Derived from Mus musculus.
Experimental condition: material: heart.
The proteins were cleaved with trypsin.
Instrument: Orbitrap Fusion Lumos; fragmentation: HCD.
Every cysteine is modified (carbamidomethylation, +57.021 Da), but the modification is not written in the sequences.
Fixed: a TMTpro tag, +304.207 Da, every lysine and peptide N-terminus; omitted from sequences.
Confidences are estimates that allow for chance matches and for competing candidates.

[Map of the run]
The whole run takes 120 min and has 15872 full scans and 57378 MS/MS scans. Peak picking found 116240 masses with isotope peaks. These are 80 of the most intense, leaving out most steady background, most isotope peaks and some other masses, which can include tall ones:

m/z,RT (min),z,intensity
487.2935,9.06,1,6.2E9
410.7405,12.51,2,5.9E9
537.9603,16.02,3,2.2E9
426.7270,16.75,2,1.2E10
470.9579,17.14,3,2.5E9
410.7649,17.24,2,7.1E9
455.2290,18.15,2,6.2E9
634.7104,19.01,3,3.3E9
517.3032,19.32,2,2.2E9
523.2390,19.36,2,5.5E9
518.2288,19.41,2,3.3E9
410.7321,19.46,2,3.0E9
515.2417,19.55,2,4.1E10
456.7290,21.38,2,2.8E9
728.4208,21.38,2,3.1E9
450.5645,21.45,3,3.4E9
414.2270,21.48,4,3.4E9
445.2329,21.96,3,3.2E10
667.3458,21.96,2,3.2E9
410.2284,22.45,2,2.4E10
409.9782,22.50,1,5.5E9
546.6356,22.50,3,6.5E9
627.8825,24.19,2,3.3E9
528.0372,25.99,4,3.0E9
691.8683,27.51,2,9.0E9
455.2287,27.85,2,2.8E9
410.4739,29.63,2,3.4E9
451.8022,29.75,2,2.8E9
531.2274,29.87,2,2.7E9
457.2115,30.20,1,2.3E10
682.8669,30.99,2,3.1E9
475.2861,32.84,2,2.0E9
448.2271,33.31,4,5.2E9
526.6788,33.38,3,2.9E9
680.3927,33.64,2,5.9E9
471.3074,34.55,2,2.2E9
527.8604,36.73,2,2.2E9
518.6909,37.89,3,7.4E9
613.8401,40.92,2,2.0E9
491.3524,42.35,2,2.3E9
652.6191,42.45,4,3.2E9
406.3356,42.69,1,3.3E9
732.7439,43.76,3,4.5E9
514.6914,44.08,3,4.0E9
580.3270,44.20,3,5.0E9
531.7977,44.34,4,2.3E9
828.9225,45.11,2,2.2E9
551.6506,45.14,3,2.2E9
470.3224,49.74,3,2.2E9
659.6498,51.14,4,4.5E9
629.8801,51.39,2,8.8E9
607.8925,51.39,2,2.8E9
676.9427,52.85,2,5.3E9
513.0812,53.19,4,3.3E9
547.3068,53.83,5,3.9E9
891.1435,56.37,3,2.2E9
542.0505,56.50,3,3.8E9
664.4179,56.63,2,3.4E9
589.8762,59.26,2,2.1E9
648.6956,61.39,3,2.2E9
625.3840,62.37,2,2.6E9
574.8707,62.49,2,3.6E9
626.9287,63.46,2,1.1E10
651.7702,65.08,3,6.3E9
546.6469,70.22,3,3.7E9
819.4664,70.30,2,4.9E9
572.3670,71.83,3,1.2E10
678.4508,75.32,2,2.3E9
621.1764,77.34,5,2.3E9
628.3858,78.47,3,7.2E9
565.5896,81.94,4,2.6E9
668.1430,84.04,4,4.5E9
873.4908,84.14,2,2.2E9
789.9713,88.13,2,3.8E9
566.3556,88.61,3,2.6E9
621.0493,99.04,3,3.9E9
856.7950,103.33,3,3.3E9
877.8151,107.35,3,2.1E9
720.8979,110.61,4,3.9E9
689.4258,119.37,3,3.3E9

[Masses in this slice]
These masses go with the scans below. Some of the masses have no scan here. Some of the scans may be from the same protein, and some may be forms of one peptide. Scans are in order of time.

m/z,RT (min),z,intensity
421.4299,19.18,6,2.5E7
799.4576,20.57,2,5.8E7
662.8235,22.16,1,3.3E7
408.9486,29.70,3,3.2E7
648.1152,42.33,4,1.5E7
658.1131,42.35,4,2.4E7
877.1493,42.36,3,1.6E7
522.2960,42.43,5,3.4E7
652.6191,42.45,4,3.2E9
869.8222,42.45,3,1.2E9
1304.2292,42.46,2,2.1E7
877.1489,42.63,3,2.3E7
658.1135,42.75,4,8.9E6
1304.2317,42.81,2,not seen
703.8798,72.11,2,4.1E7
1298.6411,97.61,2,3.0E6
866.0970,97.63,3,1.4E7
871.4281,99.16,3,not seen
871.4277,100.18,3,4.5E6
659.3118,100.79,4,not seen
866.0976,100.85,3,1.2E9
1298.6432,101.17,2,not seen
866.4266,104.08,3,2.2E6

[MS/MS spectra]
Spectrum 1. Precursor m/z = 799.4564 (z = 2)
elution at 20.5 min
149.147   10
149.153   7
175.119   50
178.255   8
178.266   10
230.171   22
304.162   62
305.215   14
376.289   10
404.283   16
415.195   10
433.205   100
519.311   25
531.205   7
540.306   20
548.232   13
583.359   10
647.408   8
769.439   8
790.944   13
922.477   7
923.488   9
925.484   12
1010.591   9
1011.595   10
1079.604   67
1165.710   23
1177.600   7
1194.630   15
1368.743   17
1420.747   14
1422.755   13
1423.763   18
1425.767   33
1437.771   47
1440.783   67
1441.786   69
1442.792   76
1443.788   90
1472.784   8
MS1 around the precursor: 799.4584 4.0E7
Peptide matches:
  VDKVDEER [confident, 99%]
Fragment annotation:
149.147   10 n/a
149.153   7 n/a
175.119   50 y1+
178.255   8 n/a
178.266   10 n/a
230.171   22 n/a
304.162   62 y2+
305.215   14 whole tag
376.289   10 a1+
404.283   16 b1+
415.195   10 y3-H2O+
433.205   100 y3+
519.311   25 b2+
531.205   7 y4-NH3+
540.306   20 y6++
548.232   13 y4+
583.359   10 b5++
647.408   8 internal DKV
769.439   8 n/a
790.944   13 p-NH3++
922.477   7 n/a
923.488   9 n/a
925.484   12 n/a
1010.591   9 n/a
1011.595   10 n/a
1079.604   67 y6+
1165.710   23 b5+
1177.600   7 y7-NH3+
1194.630   15 y7+
1368.743   17 n/a
1420.747   14 n/a
1422.755   13 n/a
1423.763   18 n/a
1425.767   33 n/a
1437.771   47 n/a
1440.783   67 n/a
1441.786   69 n/a
1442.792   76 n/a
1443.788   90 n/a
1472.784   8 n/a

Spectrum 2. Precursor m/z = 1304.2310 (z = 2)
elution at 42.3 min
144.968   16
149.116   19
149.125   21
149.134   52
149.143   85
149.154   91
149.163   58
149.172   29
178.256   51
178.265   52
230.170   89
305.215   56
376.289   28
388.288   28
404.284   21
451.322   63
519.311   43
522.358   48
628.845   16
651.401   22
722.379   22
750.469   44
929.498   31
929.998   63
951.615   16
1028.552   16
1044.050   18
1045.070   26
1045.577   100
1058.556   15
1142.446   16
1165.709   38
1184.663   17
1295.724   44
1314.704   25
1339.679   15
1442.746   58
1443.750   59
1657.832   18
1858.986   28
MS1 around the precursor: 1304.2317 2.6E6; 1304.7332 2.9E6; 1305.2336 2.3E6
Relative to scan 1, this peptide measures about 1009.55 Da heavier. The peaks in common include that scan's b1+, b2+ and b5+. Moved by the same mass, divided by the ion's charge: scan 1's y1+ to 1184.66 (y7+ here), y3+ to 1442.75 (y9+ here), y6++ to 1045.07 (y12++ here).
Peptide matches:
  VDKVDEERYDVEAK [confident, 99%]
Fragment annotation:
144.968   16 n/a
149.116   19 n/a
149.125   21 n/a
149.134   52 n/a
149.143   85 n/a
149.154   91 n/a
149.163   58 n/a
149.172   29 n/a
178.256   51 n/a
178.265   52 n/a
230.170   89 n/a
305.215   56 whole tag
376.289   28 a1+
388.288   28 n/a
404.284   21 b1+
451.322   63 y1+
519.311   43 b2+
522.358   48 y2+
628.845   16 n/a
651.401   22 y3+
722.379   22 n/a
750.469   44 y4+
929.498   31 b10++
929.998   63 b10++ M+1
951.615   16 b3+
1028.552   16 y6+
1044.050   18 n/a
1045.070   26 y12++
1045.577   100 n/a
1058.556   15 n/a
1142.446   16 n/a
1165.709   38 b5+
1184.663   17 y7+
1295.724   44 p-NH3++
1314.704   25 n/a
1339.679   15 n/a
1442.746   58 y9+
1443.750   59 y9+ M+1
1657.832   18 n/a
1858.986   28 n/a

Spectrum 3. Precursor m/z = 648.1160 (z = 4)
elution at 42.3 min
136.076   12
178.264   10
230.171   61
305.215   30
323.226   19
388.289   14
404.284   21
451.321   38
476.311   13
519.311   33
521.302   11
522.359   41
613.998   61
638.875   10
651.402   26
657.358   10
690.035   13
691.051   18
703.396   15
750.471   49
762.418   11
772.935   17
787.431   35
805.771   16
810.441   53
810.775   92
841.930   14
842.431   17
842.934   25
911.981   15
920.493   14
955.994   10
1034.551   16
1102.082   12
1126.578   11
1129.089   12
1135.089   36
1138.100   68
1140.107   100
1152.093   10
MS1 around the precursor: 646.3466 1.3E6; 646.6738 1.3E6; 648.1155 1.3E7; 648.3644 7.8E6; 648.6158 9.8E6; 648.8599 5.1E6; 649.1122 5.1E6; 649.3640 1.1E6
Relative to scan 2, the neutral mass is about 18.01 Da lighter. Recurring here: that scan's b1+, b2+, y1+, y2+, y3+ and y4+. Moved by the same mass, divided by the ion's charge: that scan's b10++ to 920.49.
Peptide matches:
  VDKVD[-18.0106]EERYDVEAK [possible, 60%]
  VDKVDE[-18.0106]ERYDVEAK [unlikely, 30%]
Same sequence; the site is what is uncertain.
Fragment annotation, taking the likeliest candidate:
136.076   12 immonium Y
178.264   10 n/a
230.171   61 n/a
305.215   30 whole tag
323.226   19 n/a
388.289   14 n/a
404.284   21 b1+
451.321   38 y1+
476.311   13 b3++
519.311   33 b2+
521.302   11 b8+++
522.359   41 y2+
613.998   61 b10+++
638.875   10 b6++
651.402   26 y3+
657.358   10 y8++
690.035   13 b12+++
691.051   18 y12+++
703.396   15 b7++
750.471   49 y4+
762.418   11 n/a
772.935   17 b8-NH3++
787.431   35 n/a
805.771   16 n/a
810.441   53 n/a
810.775   92 n/a
841.930   14 n/a
842.431   17 n/a
842.934   25 n/a
911.981   15 b10-NH3++
920.493   14 b10++
955.994   10 n/a
1034.551   16 b12++
1102.082   12 n/a
1126.578   11 n/a
1129.089   12 n/a
1135.089   36 n/a
1138.100   68 n/a
1140.107   100 n/a
1152.093   10 n/a

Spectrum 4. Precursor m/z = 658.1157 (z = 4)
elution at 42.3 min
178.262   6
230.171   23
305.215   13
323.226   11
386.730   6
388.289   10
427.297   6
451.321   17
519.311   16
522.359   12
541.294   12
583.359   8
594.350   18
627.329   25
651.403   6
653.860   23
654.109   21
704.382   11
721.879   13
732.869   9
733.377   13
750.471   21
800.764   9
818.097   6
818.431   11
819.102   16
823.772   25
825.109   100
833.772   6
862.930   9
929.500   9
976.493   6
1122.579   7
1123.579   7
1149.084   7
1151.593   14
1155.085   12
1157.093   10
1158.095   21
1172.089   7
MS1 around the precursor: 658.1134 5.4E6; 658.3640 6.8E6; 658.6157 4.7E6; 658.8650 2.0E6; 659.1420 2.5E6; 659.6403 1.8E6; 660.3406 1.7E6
Peptide matches:
  VDKVDEERYDVEAK with a sodium ion in place of a proton (+21.982 Da); the site is not settled [possible, 40%]
Fragment annotation:
178.262   6 n/a
230.171   23 n/a
305.215   13 whole tag
323.226   11 n/a
386.730   6 n/a
388.289   10 n/a
427.297   6 n/a
451.321   17 y1+
519.311   16 b2+
522.359   12 y2+
541.294   12 n/a
583.359   8 b5++
594.350   18 n/a
627.329   25 b10+++
651.403   6 y3+
653.860   23 p-NH3++++
654.109   21 p-NH3++++ M+1
704.382   11 y12+++
721.879   13 n/a
732.869   9 y9++
733.377   13 y9++ M+1
750.471   21 y4+
800.764   9 n/a
818.097   6 n/a
818.431   11 n/a
819.102   16 n/a
823.772   25 n/a
825.109   100 n/a
833.772   6 n/a
862.930   9 n/a
929.500   9 n/a
976.493   6 n/a
1122.579   7 n/a
1123.579   7 n/a
1149.084   7 n/a
1151.593   14 n/a
1155.085   12 n/a
1157.093   10 n/a
1158.095   21 n/a
1172.089   7 n/a

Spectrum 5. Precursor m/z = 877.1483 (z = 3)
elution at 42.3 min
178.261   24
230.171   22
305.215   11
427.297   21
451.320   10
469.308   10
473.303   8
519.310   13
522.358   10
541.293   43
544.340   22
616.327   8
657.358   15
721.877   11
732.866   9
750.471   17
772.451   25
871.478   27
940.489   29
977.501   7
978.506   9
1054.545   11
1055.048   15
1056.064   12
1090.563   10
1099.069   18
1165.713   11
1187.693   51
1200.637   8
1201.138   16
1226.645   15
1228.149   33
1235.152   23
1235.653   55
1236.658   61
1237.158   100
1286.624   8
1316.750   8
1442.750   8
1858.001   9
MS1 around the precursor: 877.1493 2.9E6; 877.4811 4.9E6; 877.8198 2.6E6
Peptide matches:
  VDKVDEERYDVEAK + a sodium ion in place of a proton (+21.982 Da) (site open) [possible, 40%]
Fragment annotation:
178.261   24 n/a
230.171   22 n/a
305.215   11 whole tag
427.297   21 n/a
451.320   10 y1+
469.308   10 n/a
473.303   8 n/a
519.310   13 n/a
522.358   10 y2+
541.293   43 b2+
544.340   22 n/a
616.327   8 n/a
657.358   15 y8++
721.877   11 y9++
732.866   9 n/a
750.471   17 y4+
772.451   25 n/a
871.478   27 p-NH3+++
940.489   29 b10++
977.501   7 n/a
978.506   9 n/a
1054.545   11 b12++
1055.048   15 b12++ M+1
1056.064   12 n/a
1090.563   10 n/a
1099.069   18 n/a
1165.713   11 n/a
1187.693   51 b5+
1200.637   8 n/a
1201.138   16 n/a
1226.645   15 n/a
1228.149   33 n/a
1235.152   23 n/a
1235.653   55 n/a
1236.658   61 n/a
1237.158   100 n/a
1286.624   8 n/a
1316.750   8 n/a
1442.750   8 y9+
1858.001   9 n/a

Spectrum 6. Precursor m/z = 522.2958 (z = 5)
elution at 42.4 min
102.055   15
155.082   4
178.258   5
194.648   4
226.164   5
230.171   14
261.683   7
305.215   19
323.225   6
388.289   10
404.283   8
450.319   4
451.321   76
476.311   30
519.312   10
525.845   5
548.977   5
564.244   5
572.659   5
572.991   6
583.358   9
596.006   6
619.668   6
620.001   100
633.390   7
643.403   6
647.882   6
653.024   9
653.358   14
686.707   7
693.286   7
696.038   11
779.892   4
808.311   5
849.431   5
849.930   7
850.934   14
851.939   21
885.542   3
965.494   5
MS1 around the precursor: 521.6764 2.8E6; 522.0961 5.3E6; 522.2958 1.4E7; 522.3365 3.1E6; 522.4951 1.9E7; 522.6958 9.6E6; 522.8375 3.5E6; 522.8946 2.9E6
Same neutral mass as scan 2, in a different charge state and at about the same time. The peaks in common include that scan's b1+, b2+ and y1+.
Peptide matches:
  VDKVDEERYDVEAK [confident, 99%]
Fragment annotation:
102.055   15 immonium E
155.082   4 n/a
178.258   5 n/a
194.648   4 n/a
226.164   5 y1++
230.171   14 n/a
261.683   7 y2++
305.215   19 whole tag
323.225   6 n/a
388.289   10 n/a
404.283   8 b1+
450.319   4 n/a
451.321   76 y1+
476.311   30 b3++
519.312   10 b2+
525.845   5 b4++
548.977   5 n/a
564.244   5 internal ERYD
572.659   5 n/a
572.991   6 n/a
583.358   9 b5++
596.006   6 n/a
619.668   6 n/a
620.001   100 b10+++
633.390   7 y3-H2O+
643.403   6 n/a
647.882   6 b6++
653.024   9 b11+++
653.358   14 b11+++ M+1
686.707   7 n/a
693.286   7 n/a
696.038   11 b12+++
779.892   4 n/a
808.311   5 n/a
849.431   5 n/a
849.930   7 n/a
850.934   14 n/a
851.939   21 n/a
885.542   3 n/a
965.494   5 n/a

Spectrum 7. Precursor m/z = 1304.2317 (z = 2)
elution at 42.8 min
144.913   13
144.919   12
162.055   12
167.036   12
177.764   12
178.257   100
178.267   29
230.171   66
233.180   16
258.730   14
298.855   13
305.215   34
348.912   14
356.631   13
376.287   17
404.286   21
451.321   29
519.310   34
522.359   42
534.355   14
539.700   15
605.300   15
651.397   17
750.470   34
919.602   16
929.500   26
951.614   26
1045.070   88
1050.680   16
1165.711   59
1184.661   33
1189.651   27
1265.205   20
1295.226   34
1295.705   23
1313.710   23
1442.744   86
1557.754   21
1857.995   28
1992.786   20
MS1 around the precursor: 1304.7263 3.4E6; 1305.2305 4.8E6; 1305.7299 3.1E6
Same precursor as scan 2. Recurring here: that scan's b10++, y1+, y2+, y3+, y4+, y7+, y9+ and y12++.
Peptide matches:
  VDKVDEERYDVEAK [confident, 99%]
Fragment annotation:
144.913   13 n/a
144.919   12 n/a
162.055   12 n/a
167.036   12 n/a
177.764   12 n/a
178.257   100 n/a
178.267   29 n/a
230.171   66 n/a
233.180   16 n/a
258.730   14 n/a
298.855   13 n/a
305.215   34 whole tag
348.912   14 n/a
356.631   13 n/a
376.287   17 a1+
404.286   21 b1+
451.321   29 y1+
519.310   34 b2+
522.359   42 y2+
534.355   14 n/a
539.700   15 n/a
605.300   15 n/a
651.397   17 y3+
750.470   34 y4+
919.602   16 n/a
929.500   26 b10++
951.614   26 b3+
1045.070   88 y12++
1050.680   16 b4+
1165.711   59 b5+
1184.661   33 y7+
1189.651   27 n/a
1265.205   20 n/a
1295.226   34 p-H2O++
1295.705   23 p-NH3++
1313.710   23 y8+
1442.744   86 y9+
1557.754   21 y10+
1857.995   28 b10+
1992.786   20 n/a

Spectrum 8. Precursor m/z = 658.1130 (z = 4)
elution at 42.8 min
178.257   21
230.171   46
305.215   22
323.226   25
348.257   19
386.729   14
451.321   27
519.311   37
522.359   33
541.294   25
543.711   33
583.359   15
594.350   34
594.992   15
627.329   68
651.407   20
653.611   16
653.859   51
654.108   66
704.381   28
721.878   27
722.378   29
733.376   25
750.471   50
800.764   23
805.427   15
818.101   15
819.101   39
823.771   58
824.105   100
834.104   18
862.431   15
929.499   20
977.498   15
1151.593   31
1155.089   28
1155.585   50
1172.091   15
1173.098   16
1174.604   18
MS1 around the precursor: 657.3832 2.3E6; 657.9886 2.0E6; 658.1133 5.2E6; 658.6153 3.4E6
Peptide matches:
  VDKVDEERYDVEAK with a sodium ion in place of a proton (+21.982 Da) (unlocalised) [possible, 40%]
Fragment annotation:
178.257   21 n/a
230.171   46 n/a
305.215   22 whole tag
323.226   25 n/a
348.257   19 n/a
386.729   14 n/a
451.321   27 y1+
519.311   37 b2+
522.359   33 y2+
541.294   25 n/a
543.711   33 n/a
583.359   15 b5++
594.350   34 n/a
594.992   15 n/a
627.329   68 b10+++
651.407   20 y3+
653.611   16 p-H2O++++
653.859   51 p-NH3++++
654.108   66 p-NH3++++ M+1
704.381   28 y12+++
721.878   27 n/a
722.378   29 n/a
733.376   25 n/a
750.471   50 y4+
800.764   23 n/a
805.427   15 n/a
818.101   15 n/a
819.101   39 n/a
823.771   58 n/a
824.105   100 n/a
834.104   18 n/a
862.431   15 n/a
929.499   20 n/a
977.498   15 n/a
1151.593   31 n/a
1155.089   28 n/a
1155.585   50 n/a
1172.091   15 n/a
1173.098   16 n/a
1174.604   18 n/a

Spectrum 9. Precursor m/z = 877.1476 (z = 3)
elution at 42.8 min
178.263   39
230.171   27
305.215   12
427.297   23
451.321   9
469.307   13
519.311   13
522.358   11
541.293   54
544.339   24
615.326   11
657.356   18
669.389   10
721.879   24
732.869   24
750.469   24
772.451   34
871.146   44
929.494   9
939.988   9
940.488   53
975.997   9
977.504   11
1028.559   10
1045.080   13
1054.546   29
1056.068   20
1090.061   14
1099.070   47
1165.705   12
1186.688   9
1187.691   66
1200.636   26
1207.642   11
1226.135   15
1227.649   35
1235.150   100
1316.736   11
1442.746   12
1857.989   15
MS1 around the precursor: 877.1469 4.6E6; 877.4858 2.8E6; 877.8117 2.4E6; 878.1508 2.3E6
Compared with scan 7, the neutral mass is about 21.97 Da heavier. Shared peaks include that scan's b2+, y1+, y2+, y4+ and y9+. Shifted by that mass, divided by the ion's charge: that scan's b5+ to 1187.69, b10++ to 940.49, y12++ to 1056.07.
Peptide matches:
  VDKVDEERYDVEAK plus a sodium ion in place of a proton (+21.982 Da), site not determined [probable, 90%]
Fragment annotation:
178.263   39 n/a
230.171   27 n/a
305.215   12 whole tag
427.297   23 n/a
451.321   9 y1+
469.307   13 n/a
519.311   13 b2+
522.358   11 y2+
541.293   54 n/a
544.339   24 n/a
615.326   11 n/a
657.356   18 y8++
669.389   10 internal KVD[+21.9819]
721.879   24 y9++
732.869   24 n/a
750.469   24 y4+
772.451   34 n/a
871.146   44 p-H2O+++
929.494   9 n/a
939.988   9 n/a
940.488   53 b10++
975.997   9 n/a
977.504   11 n/a
1028.559   10 y6+
1045.080   13 n/a
1054.546   29 b12++
1056.068   20 y12++
1090.061   14 b13++
1099.070   47 n/a
1165.705   12 n/a
1186.688   9 n/a
1187.691   66 b5+
1200.636   26 n/a
1207.642   11 n/a
1226.135   15 n/a
1227.649   35 n/a
1235.150   100 n/a
1316.736   11 b6+
1442.746   12 y9+
1857.989   15 n/a

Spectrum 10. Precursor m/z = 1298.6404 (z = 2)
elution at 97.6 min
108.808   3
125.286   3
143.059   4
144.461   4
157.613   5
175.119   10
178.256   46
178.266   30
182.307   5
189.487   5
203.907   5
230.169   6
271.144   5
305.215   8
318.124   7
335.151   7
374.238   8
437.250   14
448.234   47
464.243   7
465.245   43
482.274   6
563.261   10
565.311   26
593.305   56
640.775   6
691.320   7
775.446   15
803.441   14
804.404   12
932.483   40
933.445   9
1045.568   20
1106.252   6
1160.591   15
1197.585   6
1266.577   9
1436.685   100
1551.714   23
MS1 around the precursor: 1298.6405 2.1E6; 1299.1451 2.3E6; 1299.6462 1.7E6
Peptide matches:
  CQPLELDGLGFEELQDLCR [confident, 99%]
Fragment annotation:
108.808   3 n/a
125.286   3 n/a
143.059   4 n/a
144.461   4 n/a
157.613   5 n/a
175.119   10 y1+
178.256   46 n/a
178.266   30 n/a
182.307   5 n/a
189.487   5 n/a
203.907   5 n/a
230.169   6 n/a
271.144   5 n/a
305.215   8 whole tag
318.124   7 y2-NH3+
335.151   7 y2+
374.238   8 n/a
437.250   14 a1+
448.234   47 y3+
464.243   7 n/a
465.245   43 b1+
482.274   6 n/a
563.261   10 y4+
565.311   26 a2+
593.305   56 b2+
640.775   6 n/a
691.320   7 y5+
775.446   15 a4+
803.441   14 b4+
804.404   12 y6+
932.483   40 b5+
933.445   9 y7+
1045.568   20 b6+
1106.252   6 n/a
1160.591   15 b7+
1197.585   6 n/a
1266.577   9 y10+
1436.685   100 y12+
1551.714   23 y13+

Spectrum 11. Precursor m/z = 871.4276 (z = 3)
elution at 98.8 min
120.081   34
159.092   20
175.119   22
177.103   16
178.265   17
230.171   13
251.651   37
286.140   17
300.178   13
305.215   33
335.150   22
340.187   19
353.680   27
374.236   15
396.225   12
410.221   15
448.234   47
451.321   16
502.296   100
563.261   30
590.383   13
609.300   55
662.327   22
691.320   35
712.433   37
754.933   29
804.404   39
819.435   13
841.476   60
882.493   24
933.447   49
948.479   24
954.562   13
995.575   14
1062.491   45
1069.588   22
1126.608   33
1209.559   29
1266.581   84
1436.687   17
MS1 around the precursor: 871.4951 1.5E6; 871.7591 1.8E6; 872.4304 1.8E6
Peptide matches: no confident match

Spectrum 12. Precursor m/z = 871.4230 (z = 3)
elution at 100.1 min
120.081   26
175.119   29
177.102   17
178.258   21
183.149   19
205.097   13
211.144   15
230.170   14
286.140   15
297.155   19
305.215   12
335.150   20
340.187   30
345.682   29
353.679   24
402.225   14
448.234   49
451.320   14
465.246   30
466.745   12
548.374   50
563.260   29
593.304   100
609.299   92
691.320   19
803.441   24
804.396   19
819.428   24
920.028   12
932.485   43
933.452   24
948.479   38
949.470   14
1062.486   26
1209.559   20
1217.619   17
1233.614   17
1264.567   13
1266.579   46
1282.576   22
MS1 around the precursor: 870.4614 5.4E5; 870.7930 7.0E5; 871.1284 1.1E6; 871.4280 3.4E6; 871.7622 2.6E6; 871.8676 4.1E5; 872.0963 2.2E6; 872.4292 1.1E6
Peptide matches: none found

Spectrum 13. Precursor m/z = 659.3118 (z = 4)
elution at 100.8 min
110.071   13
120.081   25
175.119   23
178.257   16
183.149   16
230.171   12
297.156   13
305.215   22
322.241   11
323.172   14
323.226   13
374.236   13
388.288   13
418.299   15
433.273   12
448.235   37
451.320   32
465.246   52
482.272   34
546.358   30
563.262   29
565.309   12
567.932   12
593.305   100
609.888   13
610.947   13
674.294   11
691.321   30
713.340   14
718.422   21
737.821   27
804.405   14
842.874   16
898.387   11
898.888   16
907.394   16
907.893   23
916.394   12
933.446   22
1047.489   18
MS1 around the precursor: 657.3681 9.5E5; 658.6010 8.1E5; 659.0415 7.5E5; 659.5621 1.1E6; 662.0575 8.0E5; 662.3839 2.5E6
Against scan 10, this peptide measures about 37.95 Da heavier. The peaks in common include that scan's b1+, b2+, y1+, y3+, y4+, y5+, y6+ and y7+.
Peptide matches:
  CQPLELDGLGFEELQDLCR plus a calcium ion in place of two protons (+37.947 Da), site not determined [probable, 90%]
Fragment annotation:
110.071   13 n/a
120.081   25 immonium F
175.119   23 y1+
178.257   16 n/a
183.149   16 n/a
230.171   12 n/a
297.156   13 n/a
305.215   22 whole tag
322.241   11 n/a
323.172   14 n/a
323.226   13 n/a
374.236   13 n/a
388.288   13 n/a
418.299   15 n/a
433.273   12 n/a
448.235   37 y3+
451.320   32 n/a
465.246   52 b1+
482.272   34 n/a
546.358   30 n/a
563.262   29 y4+
565.309   12 a2+
567.932   12 n/a
593.305   100 b2+
609.888   13 n/a
610.947   13 n/a
674.294   11 y5-NH3+
691.321   30 y5+
713.340   14 n/a
718.422   21 n/a
737.821   27 n/a
804.405   14 y6+
842.874   16 y14-H2O++
898.387   11 n/a
898.888   16 n/a
907.394   16 y15-H2O++
907.893   23 y15-H2O++ M+1
916.394   12 y15++
933.446   22 y7+
1047.489   18 n/a

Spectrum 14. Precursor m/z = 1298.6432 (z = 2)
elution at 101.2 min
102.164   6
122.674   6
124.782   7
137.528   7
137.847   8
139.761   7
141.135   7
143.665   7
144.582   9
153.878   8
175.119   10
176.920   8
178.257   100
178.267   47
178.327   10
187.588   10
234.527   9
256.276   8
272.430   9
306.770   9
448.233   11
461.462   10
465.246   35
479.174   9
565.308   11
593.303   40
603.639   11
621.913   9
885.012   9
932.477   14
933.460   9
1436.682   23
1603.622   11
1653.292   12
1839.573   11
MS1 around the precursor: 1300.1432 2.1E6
The same precursor as scan 10, but 4 min later. Shared peaks include that scan's b1+, b2+, b5+, y1+, y3+ and y12+.
Peptide matches:
  CQPLELDGLGFEELQDLCR [probable, 90%]
Fragment annotation:
102.164   6 n/a
122.674   6 n/a
124.782   7 n/a
137.528   7 n/a
137.847   8 n/a
139.761   7 n/a
141.135   7 n/a
143.665   7 n/a
144.582   9 n/a
153.878   8 n/a
175.119   10 y1+
176.920   8 n/a
178.257   100 n/a
178.267   47 n/a
178.327   10 n/a
187.588   10 n/a
234.527   9 n/a
256.276   8 n/a
272.430   9 n/a
306.770   9 n/a
448.233   11 y3+
461.462   10 n/a
465.246   35 b1+
479.174   9 n/a
565.308   11 a2+
593.303   40 b2+
603.639   11 n/a
621.913   9 n/a
885.012   9 n/a
932.477   14 b5+
933.460   9 n/a
1436.682   23 y12+
1603.622   11 n/a
1653.292   12 n/a
1839.573   11 n/a

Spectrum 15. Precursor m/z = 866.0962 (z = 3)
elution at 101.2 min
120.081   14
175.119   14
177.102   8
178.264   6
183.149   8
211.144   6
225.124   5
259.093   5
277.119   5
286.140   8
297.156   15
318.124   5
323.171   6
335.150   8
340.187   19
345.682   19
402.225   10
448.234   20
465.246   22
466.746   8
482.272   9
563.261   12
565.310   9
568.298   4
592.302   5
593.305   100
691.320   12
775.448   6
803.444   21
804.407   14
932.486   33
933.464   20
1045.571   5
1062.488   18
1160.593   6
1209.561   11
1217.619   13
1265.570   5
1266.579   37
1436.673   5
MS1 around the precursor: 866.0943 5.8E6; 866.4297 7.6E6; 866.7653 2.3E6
The same neutral mass as scan 10, at another charge, but 4 min later. Recurring here: scan 10's y1+, y2+, y3+, y4+, y5+, y6+, y10+ and y12+.
Peptide matches:
  CQPLELDGLGFEELQDLCR [confident, 99%]
Fragment annotation:
120.081   14 immonium F
175.119   14 y1+
177.102   8 n/a
178.264   6 n/a
183.149   8 internal PL-CO
211.144   6 internal PL
225.124   5 n/a
259.093   5 internal EE
277.119   5 internal FE
286.140   8 internal LDG
297.156   15 n/a
318.124   5 y2-NH3+
323.171   6 n/a
335.150   8 y2+
340.187   19 internal PLE
345.682   19 n/a
402.225   10 n/a
448.234   20 y3+
465.246   22 b1+
466.746   8 n/a
482.272   9 n/a
563.261   12 y4+
565.310   9 a2+
568.298   4 internal PLELD
592.302   5 n/a
593.305   100 b2+
691.320   12 y5+
775.448   6 a4+
803.444   21 b4+
804.407   14 y6+
932.486   33 b5+
933.464   20 n/a
1045.571   5 b6+
1062.488   18 y8+
1160.593   6 b7+
1209.561   11 y9+
1217.619   13 b8+
1265.570   5 n/a
1266.579   37 y10+
1436.673   5 y12+

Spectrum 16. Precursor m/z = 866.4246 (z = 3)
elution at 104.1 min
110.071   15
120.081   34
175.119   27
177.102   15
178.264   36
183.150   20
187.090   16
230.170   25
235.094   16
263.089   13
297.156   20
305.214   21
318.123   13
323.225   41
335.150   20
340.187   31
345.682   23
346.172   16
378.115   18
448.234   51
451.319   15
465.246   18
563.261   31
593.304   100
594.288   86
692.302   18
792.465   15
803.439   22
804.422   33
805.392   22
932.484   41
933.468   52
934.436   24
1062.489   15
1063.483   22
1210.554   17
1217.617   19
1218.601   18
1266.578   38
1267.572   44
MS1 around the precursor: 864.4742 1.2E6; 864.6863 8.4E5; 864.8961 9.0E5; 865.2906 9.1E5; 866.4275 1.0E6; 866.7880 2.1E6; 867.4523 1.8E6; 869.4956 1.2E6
Relative to scan 14, the neutral mass is about 0.98 Da heavier. The peaks in common include that scan's b1+, b2+, b5+, y1+ and y3+.
Peptide matches:
  CQPLELDGLGFEELQ[+0.9840]DLCR [confident, 99%]
Fragment annotation:
110.071   15 n/a
120.081   34 immonium F
175.119   27 y1+
177.102   15 n/a
178.264   36 n/a
183.150   20 n/a
187.090   16 n/a
230.170   25 n/a
235.094   16 n/a
263.089   13 n/a
297.156   20 n/a
305.214   21 whole tag
318.123   13 y2-NH3+
323.225   41 n/a
335.150   20 y2+
340.187   31 internal PLE
345.682   23 n/a
346.172   16 n/a
378.115   18 n/a
448.234   51 y3+
451.319   15 n/a
465.246   18 b1+
563.261   31 y4+
593.304   100 b2+
594.288   86 n/a
692.302   18 y5+
792.465   15 n/a
803.439   22 b4+
804.422   33 n/a
805.392   22 y6+
932.484   41 b5+
933.468   52 n/a
934.436   24 y7+
1062.489   15 n/a
1063.483   22 y8+
1210.554   17 y9+
1217.617   19 b8+
1218.601   18 n/a
1266.578   38 n/a
1267.572   44 y10+

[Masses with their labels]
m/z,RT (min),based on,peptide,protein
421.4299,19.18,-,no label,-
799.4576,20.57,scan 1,VDKVDEER,Tnni3
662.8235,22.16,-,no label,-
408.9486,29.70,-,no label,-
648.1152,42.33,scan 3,VDKVD[-18.0106]EERYDVEAK (site uncertain),Tnni3
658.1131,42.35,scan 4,VDKVDEERYDVEAK + a sodium ion in place of a proton (+21.982 Da) (site open) (only a guess),"Tnni3, if the peptide is right"
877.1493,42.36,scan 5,"VDKVDEERYDVEAK, carrying a sodium ion in place of a proton (+21.982 Da) at an undetermined site (only a guess)","Tnni3, if the peptide is right"
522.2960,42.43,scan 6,VDKVDEERYDVEAK,Tnni3
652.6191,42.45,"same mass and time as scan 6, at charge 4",VDKVDEERYDVEAK,Tnni3
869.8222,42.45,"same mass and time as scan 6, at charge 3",VDKVDEERYDVEAK,Tnni3
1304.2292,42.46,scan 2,VDKVDEERYDVEAK,Tnni3
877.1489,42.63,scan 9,"VDKVDEERYDVEAK and a sodium ion in place of a proton (+21.982 Da), position not fixed by the fragments",Tnni3
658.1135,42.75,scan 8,"VDKVDEERYDVEAK and a sodium ion in place of a proton (+21.982 Da), position not fixed by the fragments (only a guess)","Tnni3, if the peptide is right"
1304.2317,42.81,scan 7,VDKVDEERYDVEAK,Tnni3
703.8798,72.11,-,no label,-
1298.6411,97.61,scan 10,CQPLELDGLGFEELQDLCR,Tnni3
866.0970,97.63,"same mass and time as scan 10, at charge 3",CQPLELDGLGFEELQDLCR,Tnni3
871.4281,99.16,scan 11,no label,-
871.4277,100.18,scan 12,no label,-
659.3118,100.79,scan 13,"CQPLELDGLGFEELQDLCR plus a calcium ion in place of two protons (+37.947 Da), site not determined",Tnni3
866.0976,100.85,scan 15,CQPLELDGLGFEELQDLCR,Tnni3
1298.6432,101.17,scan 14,CQPLELDGLGFEELQDLCR,Tnni3
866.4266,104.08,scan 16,CQPLELDGLGFEELQ[+0.9840]DLCR,Tnni3

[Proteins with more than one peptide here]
- Scans 1, 2, 3, 6, 7, 9, 10, 13, 14, 15 and 16: 3 peptides of Troponin I, cardiac muscle (Tnni3, P48787). These scans cover residues 81-99 and 105-118 of its 211 residues. Scans 4, 5 and 8 may belong here too.